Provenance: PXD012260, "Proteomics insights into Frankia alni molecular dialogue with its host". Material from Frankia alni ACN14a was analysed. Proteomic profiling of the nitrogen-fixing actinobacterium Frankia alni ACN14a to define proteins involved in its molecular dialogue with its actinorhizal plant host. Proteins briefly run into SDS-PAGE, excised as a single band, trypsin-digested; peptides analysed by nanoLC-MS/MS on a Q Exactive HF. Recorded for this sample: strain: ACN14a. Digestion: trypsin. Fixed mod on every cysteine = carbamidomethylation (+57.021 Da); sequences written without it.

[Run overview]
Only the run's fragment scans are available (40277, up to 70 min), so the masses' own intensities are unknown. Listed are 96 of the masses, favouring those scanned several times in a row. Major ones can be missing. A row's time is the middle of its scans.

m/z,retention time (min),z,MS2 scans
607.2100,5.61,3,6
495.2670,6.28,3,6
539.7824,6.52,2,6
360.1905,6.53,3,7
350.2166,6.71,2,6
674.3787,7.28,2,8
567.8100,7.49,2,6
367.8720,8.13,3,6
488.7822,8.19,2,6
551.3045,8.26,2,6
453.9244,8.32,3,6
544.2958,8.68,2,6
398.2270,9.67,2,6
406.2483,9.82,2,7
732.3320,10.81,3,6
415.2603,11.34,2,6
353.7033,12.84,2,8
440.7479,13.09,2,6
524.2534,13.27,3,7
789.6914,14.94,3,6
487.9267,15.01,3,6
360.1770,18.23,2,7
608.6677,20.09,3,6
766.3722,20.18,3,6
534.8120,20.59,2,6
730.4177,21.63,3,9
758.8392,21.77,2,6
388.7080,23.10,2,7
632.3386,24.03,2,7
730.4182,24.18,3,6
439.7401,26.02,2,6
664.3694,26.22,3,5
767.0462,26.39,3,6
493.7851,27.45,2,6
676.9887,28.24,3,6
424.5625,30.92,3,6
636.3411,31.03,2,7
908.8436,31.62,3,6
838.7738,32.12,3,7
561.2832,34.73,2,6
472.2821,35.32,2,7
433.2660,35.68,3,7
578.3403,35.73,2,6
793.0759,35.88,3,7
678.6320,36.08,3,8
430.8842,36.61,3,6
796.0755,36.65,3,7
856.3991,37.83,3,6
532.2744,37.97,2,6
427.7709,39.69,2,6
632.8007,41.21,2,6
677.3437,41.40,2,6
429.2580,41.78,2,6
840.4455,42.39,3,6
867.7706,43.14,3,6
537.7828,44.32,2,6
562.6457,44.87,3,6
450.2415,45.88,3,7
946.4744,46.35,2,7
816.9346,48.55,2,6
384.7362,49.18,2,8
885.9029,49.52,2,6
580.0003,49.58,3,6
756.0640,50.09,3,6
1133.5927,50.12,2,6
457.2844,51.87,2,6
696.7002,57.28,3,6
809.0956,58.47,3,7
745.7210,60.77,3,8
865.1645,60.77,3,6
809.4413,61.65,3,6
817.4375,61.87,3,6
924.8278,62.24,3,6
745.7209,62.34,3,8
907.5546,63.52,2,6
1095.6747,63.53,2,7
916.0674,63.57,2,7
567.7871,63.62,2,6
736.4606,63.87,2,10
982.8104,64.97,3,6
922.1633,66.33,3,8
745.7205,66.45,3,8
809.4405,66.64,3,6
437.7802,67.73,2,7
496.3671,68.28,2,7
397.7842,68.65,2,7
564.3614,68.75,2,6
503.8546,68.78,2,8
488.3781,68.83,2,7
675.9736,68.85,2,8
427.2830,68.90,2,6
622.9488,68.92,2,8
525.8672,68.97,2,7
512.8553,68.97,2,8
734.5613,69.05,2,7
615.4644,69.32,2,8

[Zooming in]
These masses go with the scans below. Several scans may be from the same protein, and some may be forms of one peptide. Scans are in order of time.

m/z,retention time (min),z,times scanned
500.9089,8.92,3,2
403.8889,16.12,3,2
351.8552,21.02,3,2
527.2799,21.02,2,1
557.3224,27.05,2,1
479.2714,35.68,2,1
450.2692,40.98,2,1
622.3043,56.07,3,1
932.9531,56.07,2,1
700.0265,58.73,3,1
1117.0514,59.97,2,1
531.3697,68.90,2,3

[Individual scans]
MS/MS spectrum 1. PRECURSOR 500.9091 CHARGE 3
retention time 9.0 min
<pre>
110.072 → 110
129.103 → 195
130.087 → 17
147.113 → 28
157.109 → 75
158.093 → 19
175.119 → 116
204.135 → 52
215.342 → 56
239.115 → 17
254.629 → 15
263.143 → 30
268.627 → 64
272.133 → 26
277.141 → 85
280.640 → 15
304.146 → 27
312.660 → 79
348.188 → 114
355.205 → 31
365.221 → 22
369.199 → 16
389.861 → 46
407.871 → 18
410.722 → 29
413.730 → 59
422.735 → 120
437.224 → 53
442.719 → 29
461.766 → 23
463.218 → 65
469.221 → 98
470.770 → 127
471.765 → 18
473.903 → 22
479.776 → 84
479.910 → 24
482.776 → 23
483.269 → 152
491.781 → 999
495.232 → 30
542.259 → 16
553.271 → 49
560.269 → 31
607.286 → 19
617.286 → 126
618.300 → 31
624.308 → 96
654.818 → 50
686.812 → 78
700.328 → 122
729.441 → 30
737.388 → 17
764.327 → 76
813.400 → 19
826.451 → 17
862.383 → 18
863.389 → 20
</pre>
Best candidate: no confident match

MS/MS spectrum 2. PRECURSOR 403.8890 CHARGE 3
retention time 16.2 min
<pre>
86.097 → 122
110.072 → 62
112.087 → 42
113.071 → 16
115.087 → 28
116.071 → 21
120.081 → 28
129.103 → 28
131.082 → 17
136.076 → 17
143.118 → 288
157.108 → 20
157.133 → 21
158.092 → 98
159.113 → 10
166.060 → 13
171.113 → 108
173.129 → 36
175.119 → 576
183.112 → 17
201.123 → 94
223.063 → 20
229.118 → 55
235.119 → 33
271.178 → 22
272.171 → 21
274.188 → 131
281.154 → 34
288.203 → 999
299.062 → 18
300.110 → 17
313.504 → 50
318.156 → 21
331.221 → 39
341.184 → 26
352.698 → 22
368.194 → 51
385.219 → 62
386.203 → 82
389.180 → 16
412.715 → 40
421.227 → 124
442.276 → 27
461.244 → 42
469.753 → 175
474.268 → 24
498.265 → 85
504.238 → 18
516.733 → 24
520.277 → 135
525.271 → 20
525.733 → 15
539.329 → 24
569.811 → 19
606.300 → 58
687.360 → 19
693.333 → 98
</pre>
Best candidate: AVTPHMIERR, confident
Source protein: Short chain dehydrogenase (FRAAL2457, Q0RMZ0)
Assigned peaks:
- 86.097: imm. L/I
- 110.072: imm. H
- 112.087: imm. R-NH3
- 143.118: a(2)
- 157.108: y(1)-H2O
- 158.092: y(1)-NH3
- 171.113: b(2)
- 173.129: int(VT-CO)
- 175.119: y(1)
- 183.112: int(VT-H2O)
- 201.123: int(VT)
- 235.119: int(PH)
- 313.504: y(7)^3
- 331.221: y(2)
- 352.698: y(5)^2
- 412.715: y(6)-NH3^2
- 421.227: y(6)^2
- 461.244: y(7)-NH3^2
- 469.753: y(7)^2
- 520.277: y(8)^2
- 569.811: y(9)^2
- 687.360: y(5)-NH3

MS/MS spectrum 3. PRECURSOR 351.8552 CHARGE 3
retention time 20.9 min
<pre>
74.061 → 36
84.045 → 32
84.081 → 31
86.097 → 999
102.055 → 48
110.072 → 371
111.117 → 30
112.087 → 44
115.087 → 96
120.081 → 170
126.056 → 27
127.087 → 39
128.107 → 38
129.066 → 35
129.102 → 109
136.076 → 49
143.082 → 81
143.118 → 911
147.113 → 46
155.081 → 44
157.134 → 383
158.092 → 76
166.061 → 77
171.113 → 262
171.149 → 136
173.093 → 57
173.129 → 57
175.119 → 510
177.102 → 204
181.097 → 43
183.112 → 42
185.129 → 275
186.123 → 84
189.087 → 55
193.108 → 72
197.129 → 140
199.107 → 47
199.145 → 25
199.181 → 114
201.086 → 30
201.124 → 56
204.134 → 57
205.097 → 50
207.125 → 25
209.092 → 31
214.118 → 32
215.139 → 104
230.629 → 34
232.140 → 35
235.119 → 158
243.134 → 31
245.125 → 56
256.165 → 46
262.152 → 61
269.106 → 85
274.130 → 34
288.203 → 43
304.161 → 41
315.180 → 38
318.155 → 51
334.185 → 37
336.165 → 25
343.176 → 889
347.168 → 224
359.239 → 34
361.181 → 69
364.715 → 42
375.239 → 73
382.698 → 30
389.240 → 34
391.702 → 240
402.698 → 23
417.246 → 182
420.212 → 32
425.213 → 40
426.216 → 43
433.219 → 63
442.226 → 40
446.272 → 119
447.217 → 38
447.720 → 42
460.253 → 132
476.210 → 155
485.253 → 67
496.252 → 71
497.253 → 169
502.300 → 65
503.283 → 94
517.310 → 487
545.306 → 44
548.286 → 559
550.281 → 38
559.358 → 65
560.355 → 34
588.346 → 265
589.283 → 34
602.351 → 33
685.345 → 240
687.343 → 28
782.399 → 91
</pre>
Against scan 2, the neutral mass is about 156.10 Da lighter. Recurring here: that scan's b(2) and y(1). Moved by the same mass, divided by the ion's charge: that scan's y(6)^2 to 343.176 (y(5)^2 here), y(7)^2 to 391.702 (y(6)^2 here), y(8)^2 to 442.226 (y(7)^2 here).
Best candidate: AVTPHMIER, confident
Source protein: Short chain dehydrogenase (FRAAL2457, Q0RMZ0)
Assigned peaks:
- 74.061: imm. T
- 84.045: imm. E-H2O
- 86.097: imm. L/I
- 102.055: imm. E
- 110.072: imm. H
- 112.087: imm. R-NH3
- 143.118: a(2)
- 158.092: y(1)-NH3
- 171.113: b(2)
- 173.129: int(VT-CO)
- 175.119: y(1)
- 181.097: int(TP-H2O)
- 183.112: int(VT-H2O)
- 199.107: int(TP)
- 201.124: int(VT)
- 207.125: int(PH-CO)
- 215.139: int(IE-CO)
- 235.119: int(PH)
- 243.134: int(IE)
- 269.106: int(HM)
- 304.161: y(2)
- 318.155: int(TPH-H2O)
- 336.165: int(TPH)
- 343.176: y(5)^2
- 382.698: y(6)-H2O^2
- 391.702: y(6)^2
- 417.246: y(3)
- 433.219: y(7)-H2O^2
- 442.226: y(7)^2
- 548.286: y(4)
- 685.345: y(5)
- 782.399: y(6)

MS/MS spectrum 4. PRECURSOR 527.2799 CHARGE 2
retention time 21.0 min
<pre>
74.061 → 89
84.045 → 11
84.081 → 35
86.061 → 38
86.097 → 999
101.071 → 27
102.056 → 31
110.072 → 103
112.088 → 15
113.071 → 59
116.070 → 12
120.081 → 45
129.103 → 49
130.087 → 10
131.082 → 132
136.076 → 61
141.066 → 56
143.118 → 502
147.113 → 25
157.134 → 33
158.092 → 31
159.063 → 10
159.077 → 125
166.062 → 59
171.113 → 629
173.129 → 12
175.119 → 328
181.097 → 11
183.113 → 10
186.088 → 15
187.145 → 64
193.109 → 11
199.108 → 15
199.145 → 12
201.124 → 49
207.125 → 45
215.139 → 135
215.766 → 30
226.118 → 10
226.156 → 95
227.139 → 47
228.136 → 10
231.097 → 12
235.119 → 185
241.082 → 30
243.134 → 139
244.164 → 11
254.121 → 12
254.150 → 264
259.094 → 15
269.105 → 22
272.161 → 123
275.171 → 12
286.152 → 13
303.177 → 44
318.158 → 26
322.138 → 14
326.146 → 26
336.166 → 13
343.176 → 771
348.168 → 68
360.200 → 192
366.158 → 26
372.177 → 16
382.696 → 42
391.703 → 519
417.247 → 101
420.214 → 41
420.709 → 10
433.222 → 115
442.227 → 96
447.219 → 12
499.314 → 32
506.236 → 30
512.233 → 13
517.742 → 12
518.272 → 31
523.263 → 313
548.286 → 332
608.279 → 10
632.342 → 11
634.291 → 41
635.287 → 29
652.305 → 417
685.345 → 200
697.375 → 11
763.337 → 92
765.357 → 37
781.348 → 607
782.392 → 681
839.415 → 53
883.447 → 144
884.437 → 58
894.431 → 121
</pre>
Same neutral mass as scan 3, at another charge and at about the same time. Shared peaks include that scan's y(1), y(3), y(4), y(5), y(5)^2, y(6), y(6)^2 and y(7)^2.
Best candidate: AVTPHMIER, confident
Source protein: Short chain dehydrogenase (FRAAL2457, Q0RMZ0)
Assigned peaks:
- 74.061: imm. T
- 84.045: imm. E-H2O
- 86.097: imm. L/I
- 102.056: imm. E
- 110.072: imm. H
- 112.088: imm. R-NH3
- 143.118: a(2)
- 158.092: y(1)-NH3
- 171.113: b(2)
- 173.129: int(VT-CO)
- 175.119: y(1)
- 181.097: int(TP-H2O)
- 183.113: int(VT-H2O)
- 199.108: int(TP)
- 201.124: int(VT)
- 207.125: int(PH-CO)
- 215.139: int(IE-CO)
- 235.119: int(PH)
- 243.134: int(IE)
- 244.164: a(3)
- 254.150: b(3)-H2O
- 269.105: int(HM)
- 272.161: b(3)
- 286.152: y(2)-H2O
- 318.158: int(TPH-H2O)
- 336.166: int(TPH)
- 343.176: y(5)^2
- 366.158: int(PHM)
- 382.696: y(6)-H2O^2
- 391.703: y(6)^2
- 417.247: y(3)
- 433.222: y(7)-H2O^2
- 442.227: y(7)^2
- 518.272: parent-H2O^2
- 548.286: y(4)
- 685.345: y(5)
- 782.392: y(6)
- 883.447: y(7)
Another precursor seems to contribute: GTIEEYGQR/2 at m/z 526.75, with b(2) 159.077, y(2) 303.177, y(3) 360.200, y(4) 523.263, y(5) 652.305, y(6) 781.348, y(7) 894.431

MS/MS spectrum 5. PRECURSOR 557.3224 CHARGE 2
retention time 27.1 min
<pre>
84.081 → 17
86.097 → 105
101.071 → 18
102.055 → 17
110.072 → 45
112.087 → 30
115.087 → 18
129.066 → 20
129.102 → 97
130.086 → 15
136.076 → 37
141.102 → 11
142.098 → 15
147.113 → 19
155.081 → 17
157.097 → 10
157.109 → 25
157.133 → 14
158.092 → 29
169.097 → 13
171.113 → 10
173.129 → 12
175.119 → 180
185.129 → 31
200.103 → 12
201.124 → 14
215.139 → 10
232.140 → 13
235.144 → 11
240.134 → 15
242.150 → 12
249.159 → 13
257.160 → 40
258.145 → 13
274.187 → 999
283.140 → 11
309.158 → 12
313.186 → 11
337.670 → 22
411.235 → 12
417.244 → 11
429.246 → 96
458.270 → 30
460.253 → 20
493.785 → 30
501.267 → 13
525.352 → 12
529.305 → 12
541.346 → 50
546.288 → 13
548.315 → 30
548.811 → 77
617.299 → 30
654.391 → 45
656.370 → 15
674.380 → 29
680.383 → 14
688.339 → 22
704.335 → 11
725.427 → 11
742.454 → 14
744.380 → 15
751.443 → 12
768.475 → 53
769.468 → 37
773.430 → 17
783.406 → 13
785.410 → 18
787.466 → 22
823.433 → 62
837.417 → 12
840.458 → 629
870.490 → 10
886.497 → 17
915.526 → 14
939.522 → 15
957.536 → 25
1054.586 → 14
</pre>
Best candidate: RALAIEADVR, confident
Source protein: Short chain dehydrogenase (FRAAL2457, Q0RMZ0)
Assigned peaks:
- 86.097: imm. L/I
- 102.055: imm. E
- 112.087: imm. R-NH3
- 157.109: y(1)-H2O
- 157.133: int(AL-CO)
- 158.092: y(1)-NH3
- 175.119: y(1)
- 185.129: int(AL)
- 257.160: y(2)-NH3
- 274.187: y(2)
- 460.253: y(4)
- 525.352: b(5)
- 548.315: parent-H2O^2
- 548.811: parent-NH3^2
- 654.391: b(6)
- 725.427: b(7)
- 823.433: b(8)-NH3
- 840.458: b(8)
- 886.497: y(8)
- 939.522: b(9)
- 957.536: y(9)

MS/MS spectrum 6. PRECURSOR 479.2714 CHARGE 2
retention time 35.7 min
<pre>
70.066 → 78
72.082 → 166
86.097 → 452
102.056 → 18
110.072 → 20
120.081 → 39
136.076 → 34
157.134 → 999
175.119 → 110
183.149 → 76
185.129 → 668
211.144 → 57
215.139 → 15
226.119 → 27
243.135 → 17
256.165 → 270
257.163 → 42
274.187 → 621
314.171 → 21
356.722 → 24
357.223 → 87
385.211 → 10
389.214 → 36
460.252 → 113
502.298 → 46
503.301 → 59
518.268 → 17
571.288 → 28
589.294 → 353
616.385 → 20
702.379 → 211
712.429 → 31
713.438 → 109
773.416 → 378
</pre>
Relative to scan 5, this peptide measures about 156.10 Da lighter. Shared peaks include scan 5's y(1), y(2) and y(4).
Best candidate: ALAIEADVR, confident
Source protein: Short chain dehydrogenase (FRAAL2457, Q0RMZ0)
Assigned peaks:
- 72.082: imm. V
- 86.097: imm. L/I
- 102.056: imm. E
- 157.134: a(2)
- 175.119: y(1)
- 185.129: b(2)
- 215.139: int(IE-CO)
- 243.135: int(IE)
- 256.165: b(3)
- 257.163: y(2)-NH3
- 274.187: y(2)
- 314.171: int(AIE)
- 385.211: int(AIEA)
- 389.214: y(3)
- 460.252: y(4)
- 571.288: y(5)-H2O
- 589.294: y(5)
- 702.379: y(6)
- 773.416: y(7)

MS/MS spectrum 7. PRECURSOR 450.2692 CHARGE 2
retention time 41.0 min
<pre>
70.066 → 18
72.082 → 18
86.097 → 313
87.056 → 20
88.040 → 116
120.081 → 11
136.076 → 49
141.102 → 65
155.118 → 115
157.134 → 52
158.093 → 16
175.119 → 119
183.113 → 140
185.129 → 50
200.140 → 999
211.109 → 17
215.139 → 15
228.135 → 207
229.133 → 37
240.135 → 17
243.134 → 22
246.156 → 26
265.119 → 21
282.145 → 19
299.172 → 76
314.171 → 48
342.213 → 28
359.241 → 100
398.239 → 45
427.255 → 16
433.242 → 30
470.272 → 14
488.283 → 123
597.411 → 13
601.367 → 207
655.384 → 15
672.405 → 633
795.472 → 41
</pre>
Best candidate: NIALELAR, confident
Source protein: Short chain dehydrogenase (FRAAL2457, Q0RMZ0)
Assigned peaks:
- 86.097: imm. L/I
- 87.056: a(1)
- 157.134: int(IA-CO)
- 158.093: y(1)-NH3
- 175.119: y(1)
- 185.129: int(IA)
- 200.140: a(2)
- 211.109: b(2)-NH3
- 215.139: int(LE-CO)
- 228.135: b(2)
- 229.133: y(2)-NH3
- 243.134: int(LE)
- 246.156: y(2)
- 282.145: b(3)-NH3
- 299.172: b(3)
- 314.171: int(ALE)
- 342.213: y(3)-NH3
- 359.241: y(3)
- 427.255: int(IALE)
- 470.272: y(4)-H2O
- 488.283: y(4)
- 601.367: y(5)
- 655.384: y(6)-NH3
- 672.405: y(6)

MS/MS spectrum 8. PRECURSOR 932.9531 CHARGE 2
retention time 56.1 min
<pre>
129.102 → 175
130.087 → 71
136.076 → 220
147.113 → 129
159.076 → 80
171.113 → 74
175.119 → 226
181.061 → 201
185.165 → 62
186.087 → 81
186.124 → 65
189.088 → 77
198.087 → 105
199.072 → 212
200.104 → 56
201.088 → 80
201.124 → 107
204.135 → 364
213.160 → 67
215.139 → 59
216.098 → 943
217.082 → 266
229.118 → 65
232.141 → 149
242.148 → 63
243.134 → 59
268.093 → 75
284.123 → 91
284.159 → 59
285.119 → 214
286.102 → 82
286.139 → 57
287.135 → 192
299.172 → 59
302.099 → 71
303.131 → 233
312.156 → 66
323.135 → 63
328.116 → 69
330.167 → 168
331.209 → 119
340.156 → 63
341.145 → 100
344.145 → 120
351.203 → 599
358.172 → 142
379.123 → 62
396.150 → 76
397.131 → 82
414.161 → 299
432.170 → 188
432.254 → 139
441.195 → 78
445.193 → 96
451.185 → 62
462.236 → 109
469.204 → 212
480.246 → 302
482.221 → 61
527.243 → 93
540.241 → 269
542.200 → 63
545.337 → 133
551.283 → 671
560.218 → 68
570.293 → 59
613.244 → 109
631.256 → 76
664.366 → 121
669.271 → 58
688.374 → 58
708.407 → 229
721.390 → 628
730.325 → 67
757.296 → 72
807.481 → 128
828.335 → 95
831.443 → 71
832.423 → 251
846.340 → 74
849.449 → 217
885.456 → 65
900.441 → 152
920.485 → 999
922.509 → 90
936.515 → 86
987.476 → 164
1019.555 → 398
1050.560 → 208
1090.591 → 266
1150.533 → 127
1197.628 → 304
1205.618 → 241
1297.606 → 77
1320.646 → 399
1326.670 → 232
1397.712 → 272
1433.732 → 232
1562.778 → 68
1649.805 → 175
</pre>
Best candidate: SQSELDDAVAQGIAEFGK, confident
Source protein: Short chain dehydrogenase (FRAAL2457, Q0RMZ0)
Assigned peaks:
- 129.102: y(1)-H2O
- 130.087: y(1)-NH3
- 147.113: y(1)
- 171.113: int(AV)
- 186.087: int(QG)
- 186.124: y(2)-H2O
- 189.088: int(SE-CO)
- 198.087: b(2)-H2O
- 199.072: b(2)-NH3
- 200.104: int(AQ)
- 201.088: int(AE)
- 201.124: int(LD-CO)
- 204.135: y(2)
- 215.139: int(EL-CO)
- 216.098: b(2)
- 217.082: int(SE)
- 229.118: int(LD)
- 242.148: int(AVA)
- 243.134: int(EL)
- 285.119: b(3)-H2O
- 286.102: b(3)-NH3
- 286.139: int(DAV)
- 299.172: int(VAQ)
- 302.099: int(DDA)
- 303.131: b(3)
- 312.156: int(SEL-H2O)
- 330.167: int(SEL)
- 344.145: int(LDD)
- 351.203: y(3)
- 414.161: b(4)-H2O
- 432.170: b(4)
- 445.193: int(SELD)
- 462.236: y(4)-H2O
- 480.246: y(4)
- 527.243: b(5)-H2O
- 551.283: y(5)
- 664.366: y(6)
- 721.390: y(7)
- 757.296: b(7)-H2O
- 828.335: b(8)-H2O
- 831.443: y(8)-H2O
- 832.423: y(8)-NH3
- 849.449: y(8)
- 920.485: y(9)
- 1019.555: y(10)
- 1090.591: y(11)
- 1205.618: y(12)
- 1320.646: y(13)
- 1433.732: y(14)
- 1562.778: y(15)
- 1649.805: y(16)

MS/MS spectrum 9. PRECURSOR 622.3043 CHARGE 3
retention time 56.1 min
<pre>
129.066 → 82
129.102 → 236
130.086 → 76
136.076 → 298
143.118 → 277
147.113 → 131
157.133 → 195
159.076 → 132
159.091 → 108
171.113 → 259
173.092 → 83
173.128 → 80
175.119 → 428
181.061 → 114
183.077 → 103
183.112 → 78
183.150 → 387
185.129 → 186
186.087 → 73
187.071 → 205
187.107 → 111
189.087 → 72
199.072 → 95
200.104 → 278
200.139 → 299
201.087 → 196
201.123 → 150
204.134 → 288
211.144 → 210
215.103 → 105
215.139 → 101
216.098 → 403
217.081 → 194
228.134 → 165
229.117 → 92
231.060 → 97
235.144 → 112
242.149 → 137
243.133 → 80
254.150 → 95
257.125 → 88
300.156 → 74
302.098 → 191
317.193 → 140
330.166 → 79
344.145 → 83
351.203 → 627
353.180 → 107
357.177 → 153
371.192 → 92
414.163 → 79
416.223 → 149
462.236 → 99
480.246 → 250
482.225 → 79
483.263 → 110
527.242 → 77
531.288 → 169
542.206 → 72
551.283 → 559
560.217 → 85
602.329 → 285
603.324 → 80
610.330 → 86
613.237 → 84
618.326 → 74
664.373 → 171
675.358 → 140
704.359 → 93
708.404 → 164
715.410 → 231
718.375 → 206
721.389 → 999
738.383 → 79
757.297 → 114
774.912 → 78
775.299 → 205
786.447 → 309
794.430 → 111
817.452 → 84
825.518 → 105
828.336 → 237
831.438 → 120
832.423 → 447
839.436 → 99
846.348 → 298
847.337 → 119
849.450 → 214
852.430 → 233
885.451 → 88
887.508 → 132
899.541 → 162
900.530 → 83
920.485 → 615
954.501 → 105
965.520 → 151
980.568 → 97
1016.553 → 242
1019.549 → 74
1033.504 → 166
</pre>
The same neutral mass as scan 8, in a different charge state and at about the same time. The peaks in common include that scan's y(3), y(4), y(5), y(6), y(7), y(8), y(9) and y(10).
Best candidate: SQSELDDAVAQGIAEFGK, confident
Source protein: Short chain dehydrogenase (FRAAL2457, Q0RMZ0)
Assigned peaks:
- 129.102: y(1)-H2O
- 130.086: y(1)-NH3
- 147.113: y(1)
- 187.107: y(2)-NH3
- 199.072: b(2)-NH3
- 204.134: y(2)
- 216.098: b(2)
- 242.149: int(AVA)
- 257.125: int(AQG)
- 302.098: int(DDA)
- 330.166: int(SEL)
- 344.145: int(LDD)
- 351.203: y(3)
- 357.177: int(DAVA)
- 371.192: int(GIAE)
- 414.163: b(4)-H2O
- 416.223: y(8)-H2O^2
- 462.236: y(4)-H2O
- 480.246: y(4)
- 527.242: b(5)-H2O
- 551.283: y(5)
- 664.373: y(6)
- 704.359: y(7)-NH3
- 721.389: y(7)
- 757.297: b(7)-H2O
- 828.336: b(8)-H2O
- 831.438: y(8)-H2O
- 832.423: y(8)-NH3
- 846.348: b(8)
- 849.450: y(8)
- 920.485: y(9)
- 1019.549: y(10)

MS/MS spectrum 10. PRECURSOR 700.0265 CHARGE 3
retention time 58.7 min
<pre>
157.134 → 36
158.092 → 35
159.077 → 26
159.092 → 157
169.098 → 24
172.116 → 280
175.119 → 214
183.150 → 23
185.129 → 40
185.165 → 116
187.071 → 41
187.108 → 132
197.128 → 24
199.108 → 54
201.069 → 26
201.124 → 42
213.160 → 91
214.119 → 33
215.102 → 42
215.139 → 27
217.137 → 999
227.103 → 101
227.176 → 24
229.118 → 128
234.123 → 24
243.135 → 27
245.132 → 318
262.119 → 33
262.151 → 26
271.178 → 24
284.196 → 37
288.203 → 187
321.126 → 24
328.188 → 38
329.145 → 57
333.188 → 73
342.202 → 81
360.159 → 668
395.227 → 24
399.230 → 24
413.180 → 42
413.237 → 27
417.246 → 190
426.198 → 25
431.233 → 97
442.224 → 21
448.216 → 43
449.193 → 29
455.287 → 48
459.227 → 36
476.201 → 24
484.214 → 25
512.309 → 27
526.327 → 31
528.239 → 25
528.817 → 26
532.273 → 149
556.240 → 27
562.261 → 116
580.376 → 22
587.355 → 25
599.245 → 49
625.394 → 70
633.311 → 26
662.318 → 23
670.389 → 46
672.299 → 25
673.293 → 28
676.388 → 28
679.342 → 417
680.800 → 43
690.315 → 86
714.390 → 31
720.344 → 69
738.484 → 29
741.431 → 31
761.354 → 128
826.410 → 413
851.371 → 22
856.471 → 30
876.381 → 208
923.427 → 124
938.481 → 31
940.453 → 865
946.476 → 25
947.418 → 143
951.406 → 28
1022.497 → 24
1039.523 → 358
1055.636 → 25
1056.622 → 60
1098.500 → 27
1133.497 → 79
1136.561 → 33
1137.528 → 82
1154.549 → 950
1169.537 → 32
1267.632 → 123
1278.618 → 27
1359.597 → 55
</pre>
Best candidate: no confident match
Several fragments fit a peptide of similar m/z: MLDVNFFDELR/2 at m/z 699.84, with y(1) 175.119, b(2) 245.132, y(2) 288.203, b(3) 360.159, y(3) 417.246, b(4) 459.227, y(4) 532.273, y(5) 679.342, y(6) 826.410, y(7) 940.453, y(8) 1039.523, y(9) 1154.549, y(10) 1267.632

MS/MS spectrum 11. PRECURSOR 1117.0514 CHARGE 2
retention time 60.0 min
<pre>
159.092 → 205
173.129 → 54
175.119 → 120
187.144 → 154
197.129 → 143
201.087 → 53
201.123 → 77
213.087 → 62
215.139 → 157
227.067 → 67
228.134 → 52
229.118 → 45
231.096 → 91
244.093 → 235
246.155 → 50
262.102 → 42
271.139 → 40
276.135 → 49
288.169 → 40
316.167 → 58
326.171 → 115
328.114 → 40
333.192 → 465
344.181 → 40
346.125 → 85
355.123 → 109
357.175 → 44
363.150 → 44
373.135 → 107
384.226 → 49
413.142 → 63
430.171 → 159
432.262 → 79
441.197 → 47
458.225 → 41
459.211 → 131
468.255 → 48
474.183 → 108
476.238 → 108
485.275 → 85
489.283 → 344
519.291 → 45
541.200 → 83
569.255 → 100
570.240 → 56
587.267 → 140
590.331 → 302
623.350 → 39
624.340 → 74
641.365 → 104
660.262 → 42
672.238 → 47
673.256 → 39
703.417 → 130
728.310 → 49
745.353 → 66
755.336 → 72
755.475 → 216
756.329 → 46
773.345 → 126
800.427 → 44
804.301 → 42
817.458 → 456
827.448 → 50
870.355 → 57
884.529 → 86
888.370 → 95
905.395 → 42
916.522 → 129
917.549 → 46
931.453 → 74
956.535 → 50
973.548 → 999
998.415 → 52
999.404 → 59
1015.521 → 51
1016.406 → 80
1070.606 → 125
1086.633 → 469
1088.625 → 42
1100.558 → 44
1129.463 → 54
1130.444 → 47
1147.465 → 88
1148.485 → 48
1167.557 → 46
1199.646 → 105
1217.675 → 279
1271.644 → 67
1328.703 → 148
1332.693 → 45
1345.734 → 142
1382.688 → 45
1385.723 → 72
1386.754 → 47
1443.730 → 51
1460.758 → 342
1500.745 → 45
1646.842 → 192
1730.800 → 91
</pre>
Best candidate: LTEDQWDQMIGVNLTGVWK, confident
Source protein: Short chain dehydrogenase (FRAAL2457, Q0RMZ0)
Assigned peaks:
- 159.092: imm. W
- 187.144: a(2)
- 197.129: b(2)-H2O
- 213.087: int(TE-H2O)
- 215.139: b(2)
- 228.134: int(NL)
- 231.096: int(TE)
- 244.093: int(DQ)
- 271.139: int(GVN)
- 316.167: y(2)-NH3
- 326.171: b(3)-H2O
- 328.114: int(TED-H2O)
- 333.192: y(2)
- 344.181: b(3)
- 346.125: int(TED)
- 355.123: int(EDQ-H2O)
- 373.135: int(EDQ)
- 384.226: int(IGVN)
- 430.171: int(DQW)
- 432.262: y(3)
- 441.197: b(4)-H2O
- 459.211: b(4)
- 474.183: int(TEDQ)
- 489.283: y(4)
- 569.255: b(5)-H2O
- 570.240: b(5)-NH3
- 587.267: b(5)
- 590.331: y(5)
- 703.417: y(6)
- 745.353: a(6)
- 755.336: b(6)-H2O
- 756.329: b(6)-NH3
- 773.345: b(6)
- 800.427: y(7)-NH3
- 817.458: y(7)
- 870.355: b(7)-H2O
- 888.370: b(7)
- 916.522: y(8)
- 973.548: y(9)
- 998.415: b(8)-H2O
- 999.404: b(8)-NH3
- 1086.633: y(10)
- 1129.463: b(9)-H2O
- 1130.444: b(9)-NH3
- 1147.465: b(9)
- 1217.675: y(11)
- 1328.703: y(12)-NH3
- 1345.734: y(12)
- 1443.730: y(13)-NH3
- 1460.758: y(13)
- 1646.842: y(14)

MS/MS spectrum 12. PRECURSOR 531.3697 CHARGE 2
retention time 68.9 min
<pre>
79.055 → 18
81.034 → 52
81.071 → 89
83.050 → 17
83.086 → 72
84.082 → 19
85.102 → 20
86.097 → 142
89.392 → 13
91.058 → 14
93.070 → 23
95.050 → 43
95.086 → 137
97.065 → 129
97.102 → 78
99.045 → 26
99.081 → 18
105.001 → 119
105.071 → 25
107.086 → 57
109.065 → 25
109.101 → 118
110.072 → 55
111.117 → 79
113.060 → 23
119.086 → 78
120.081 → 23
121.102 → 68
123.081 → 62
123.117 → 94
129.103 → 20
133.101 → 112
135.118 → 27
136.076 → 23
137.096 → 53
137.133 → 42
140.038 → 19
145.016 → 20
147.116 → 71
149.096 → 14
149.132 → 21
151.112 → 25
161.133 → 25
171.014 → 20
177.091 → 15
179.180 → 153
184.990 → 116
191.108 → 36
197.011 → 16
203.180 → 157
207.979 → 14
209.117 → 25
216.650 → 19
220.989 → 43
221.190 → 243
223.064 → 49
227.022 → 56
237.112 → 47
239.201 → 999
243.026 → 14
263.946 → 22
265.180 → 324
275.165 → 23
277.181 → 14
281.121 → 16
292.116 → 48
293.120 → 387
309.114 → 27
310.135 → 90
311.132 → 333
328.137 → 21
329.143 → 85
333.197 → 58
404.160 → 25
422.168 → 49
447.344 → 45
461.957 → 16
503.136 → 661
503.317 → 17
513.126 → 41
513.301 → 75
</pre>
Best candidate: unassigned

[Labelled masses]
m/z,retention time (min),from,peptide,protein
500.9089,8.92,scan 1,no label,-
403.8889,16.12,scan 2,AVTPHMIERR,Short chain dehydrogenase (Q0RMZ0)
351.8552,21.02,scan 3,AVTPHMIER,Short chain dehydrogenase (Q0RMZ0)
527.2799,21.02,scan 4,AVTPHMIER,Short chain dehydrogenase (Q0RMZ0)
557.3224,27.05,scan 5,RALAIEADVR,Short chain dehydrogenase (Q0RMZ0)
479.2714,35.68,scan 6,ALAIEADVR,Short chain dehydrogenase (Q0RMZ0)
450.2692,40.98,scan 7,NIALELAR,Short chain dehydrogenase (Q0RMZ0)
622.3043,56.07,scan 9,SQSELDDAVAQGIAEFGK,Short chain dehydrogenase (Q0RMZ0)
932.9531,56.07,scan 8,SQSELDDAVAQGIAEFGK,Short chain dehydrogenase (Q0RMZ0)
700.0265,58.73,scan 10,no label,-
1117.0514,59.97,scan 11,LTEDQWDQMIGVNLTGVWK,Short chain dehydrogenase (Q0RMZ0)
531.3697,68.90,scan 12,no label,-

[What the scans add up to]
- Scans 2, 3, 4, 5, 6, 7, 8, 9 and 11: 7 peptides of Short chain dehydrogenase (FRAAL2457, Q0RMZ0). These scans cover residues 76-103, 122-140, 144-153 and 188-195 of its 292 residues.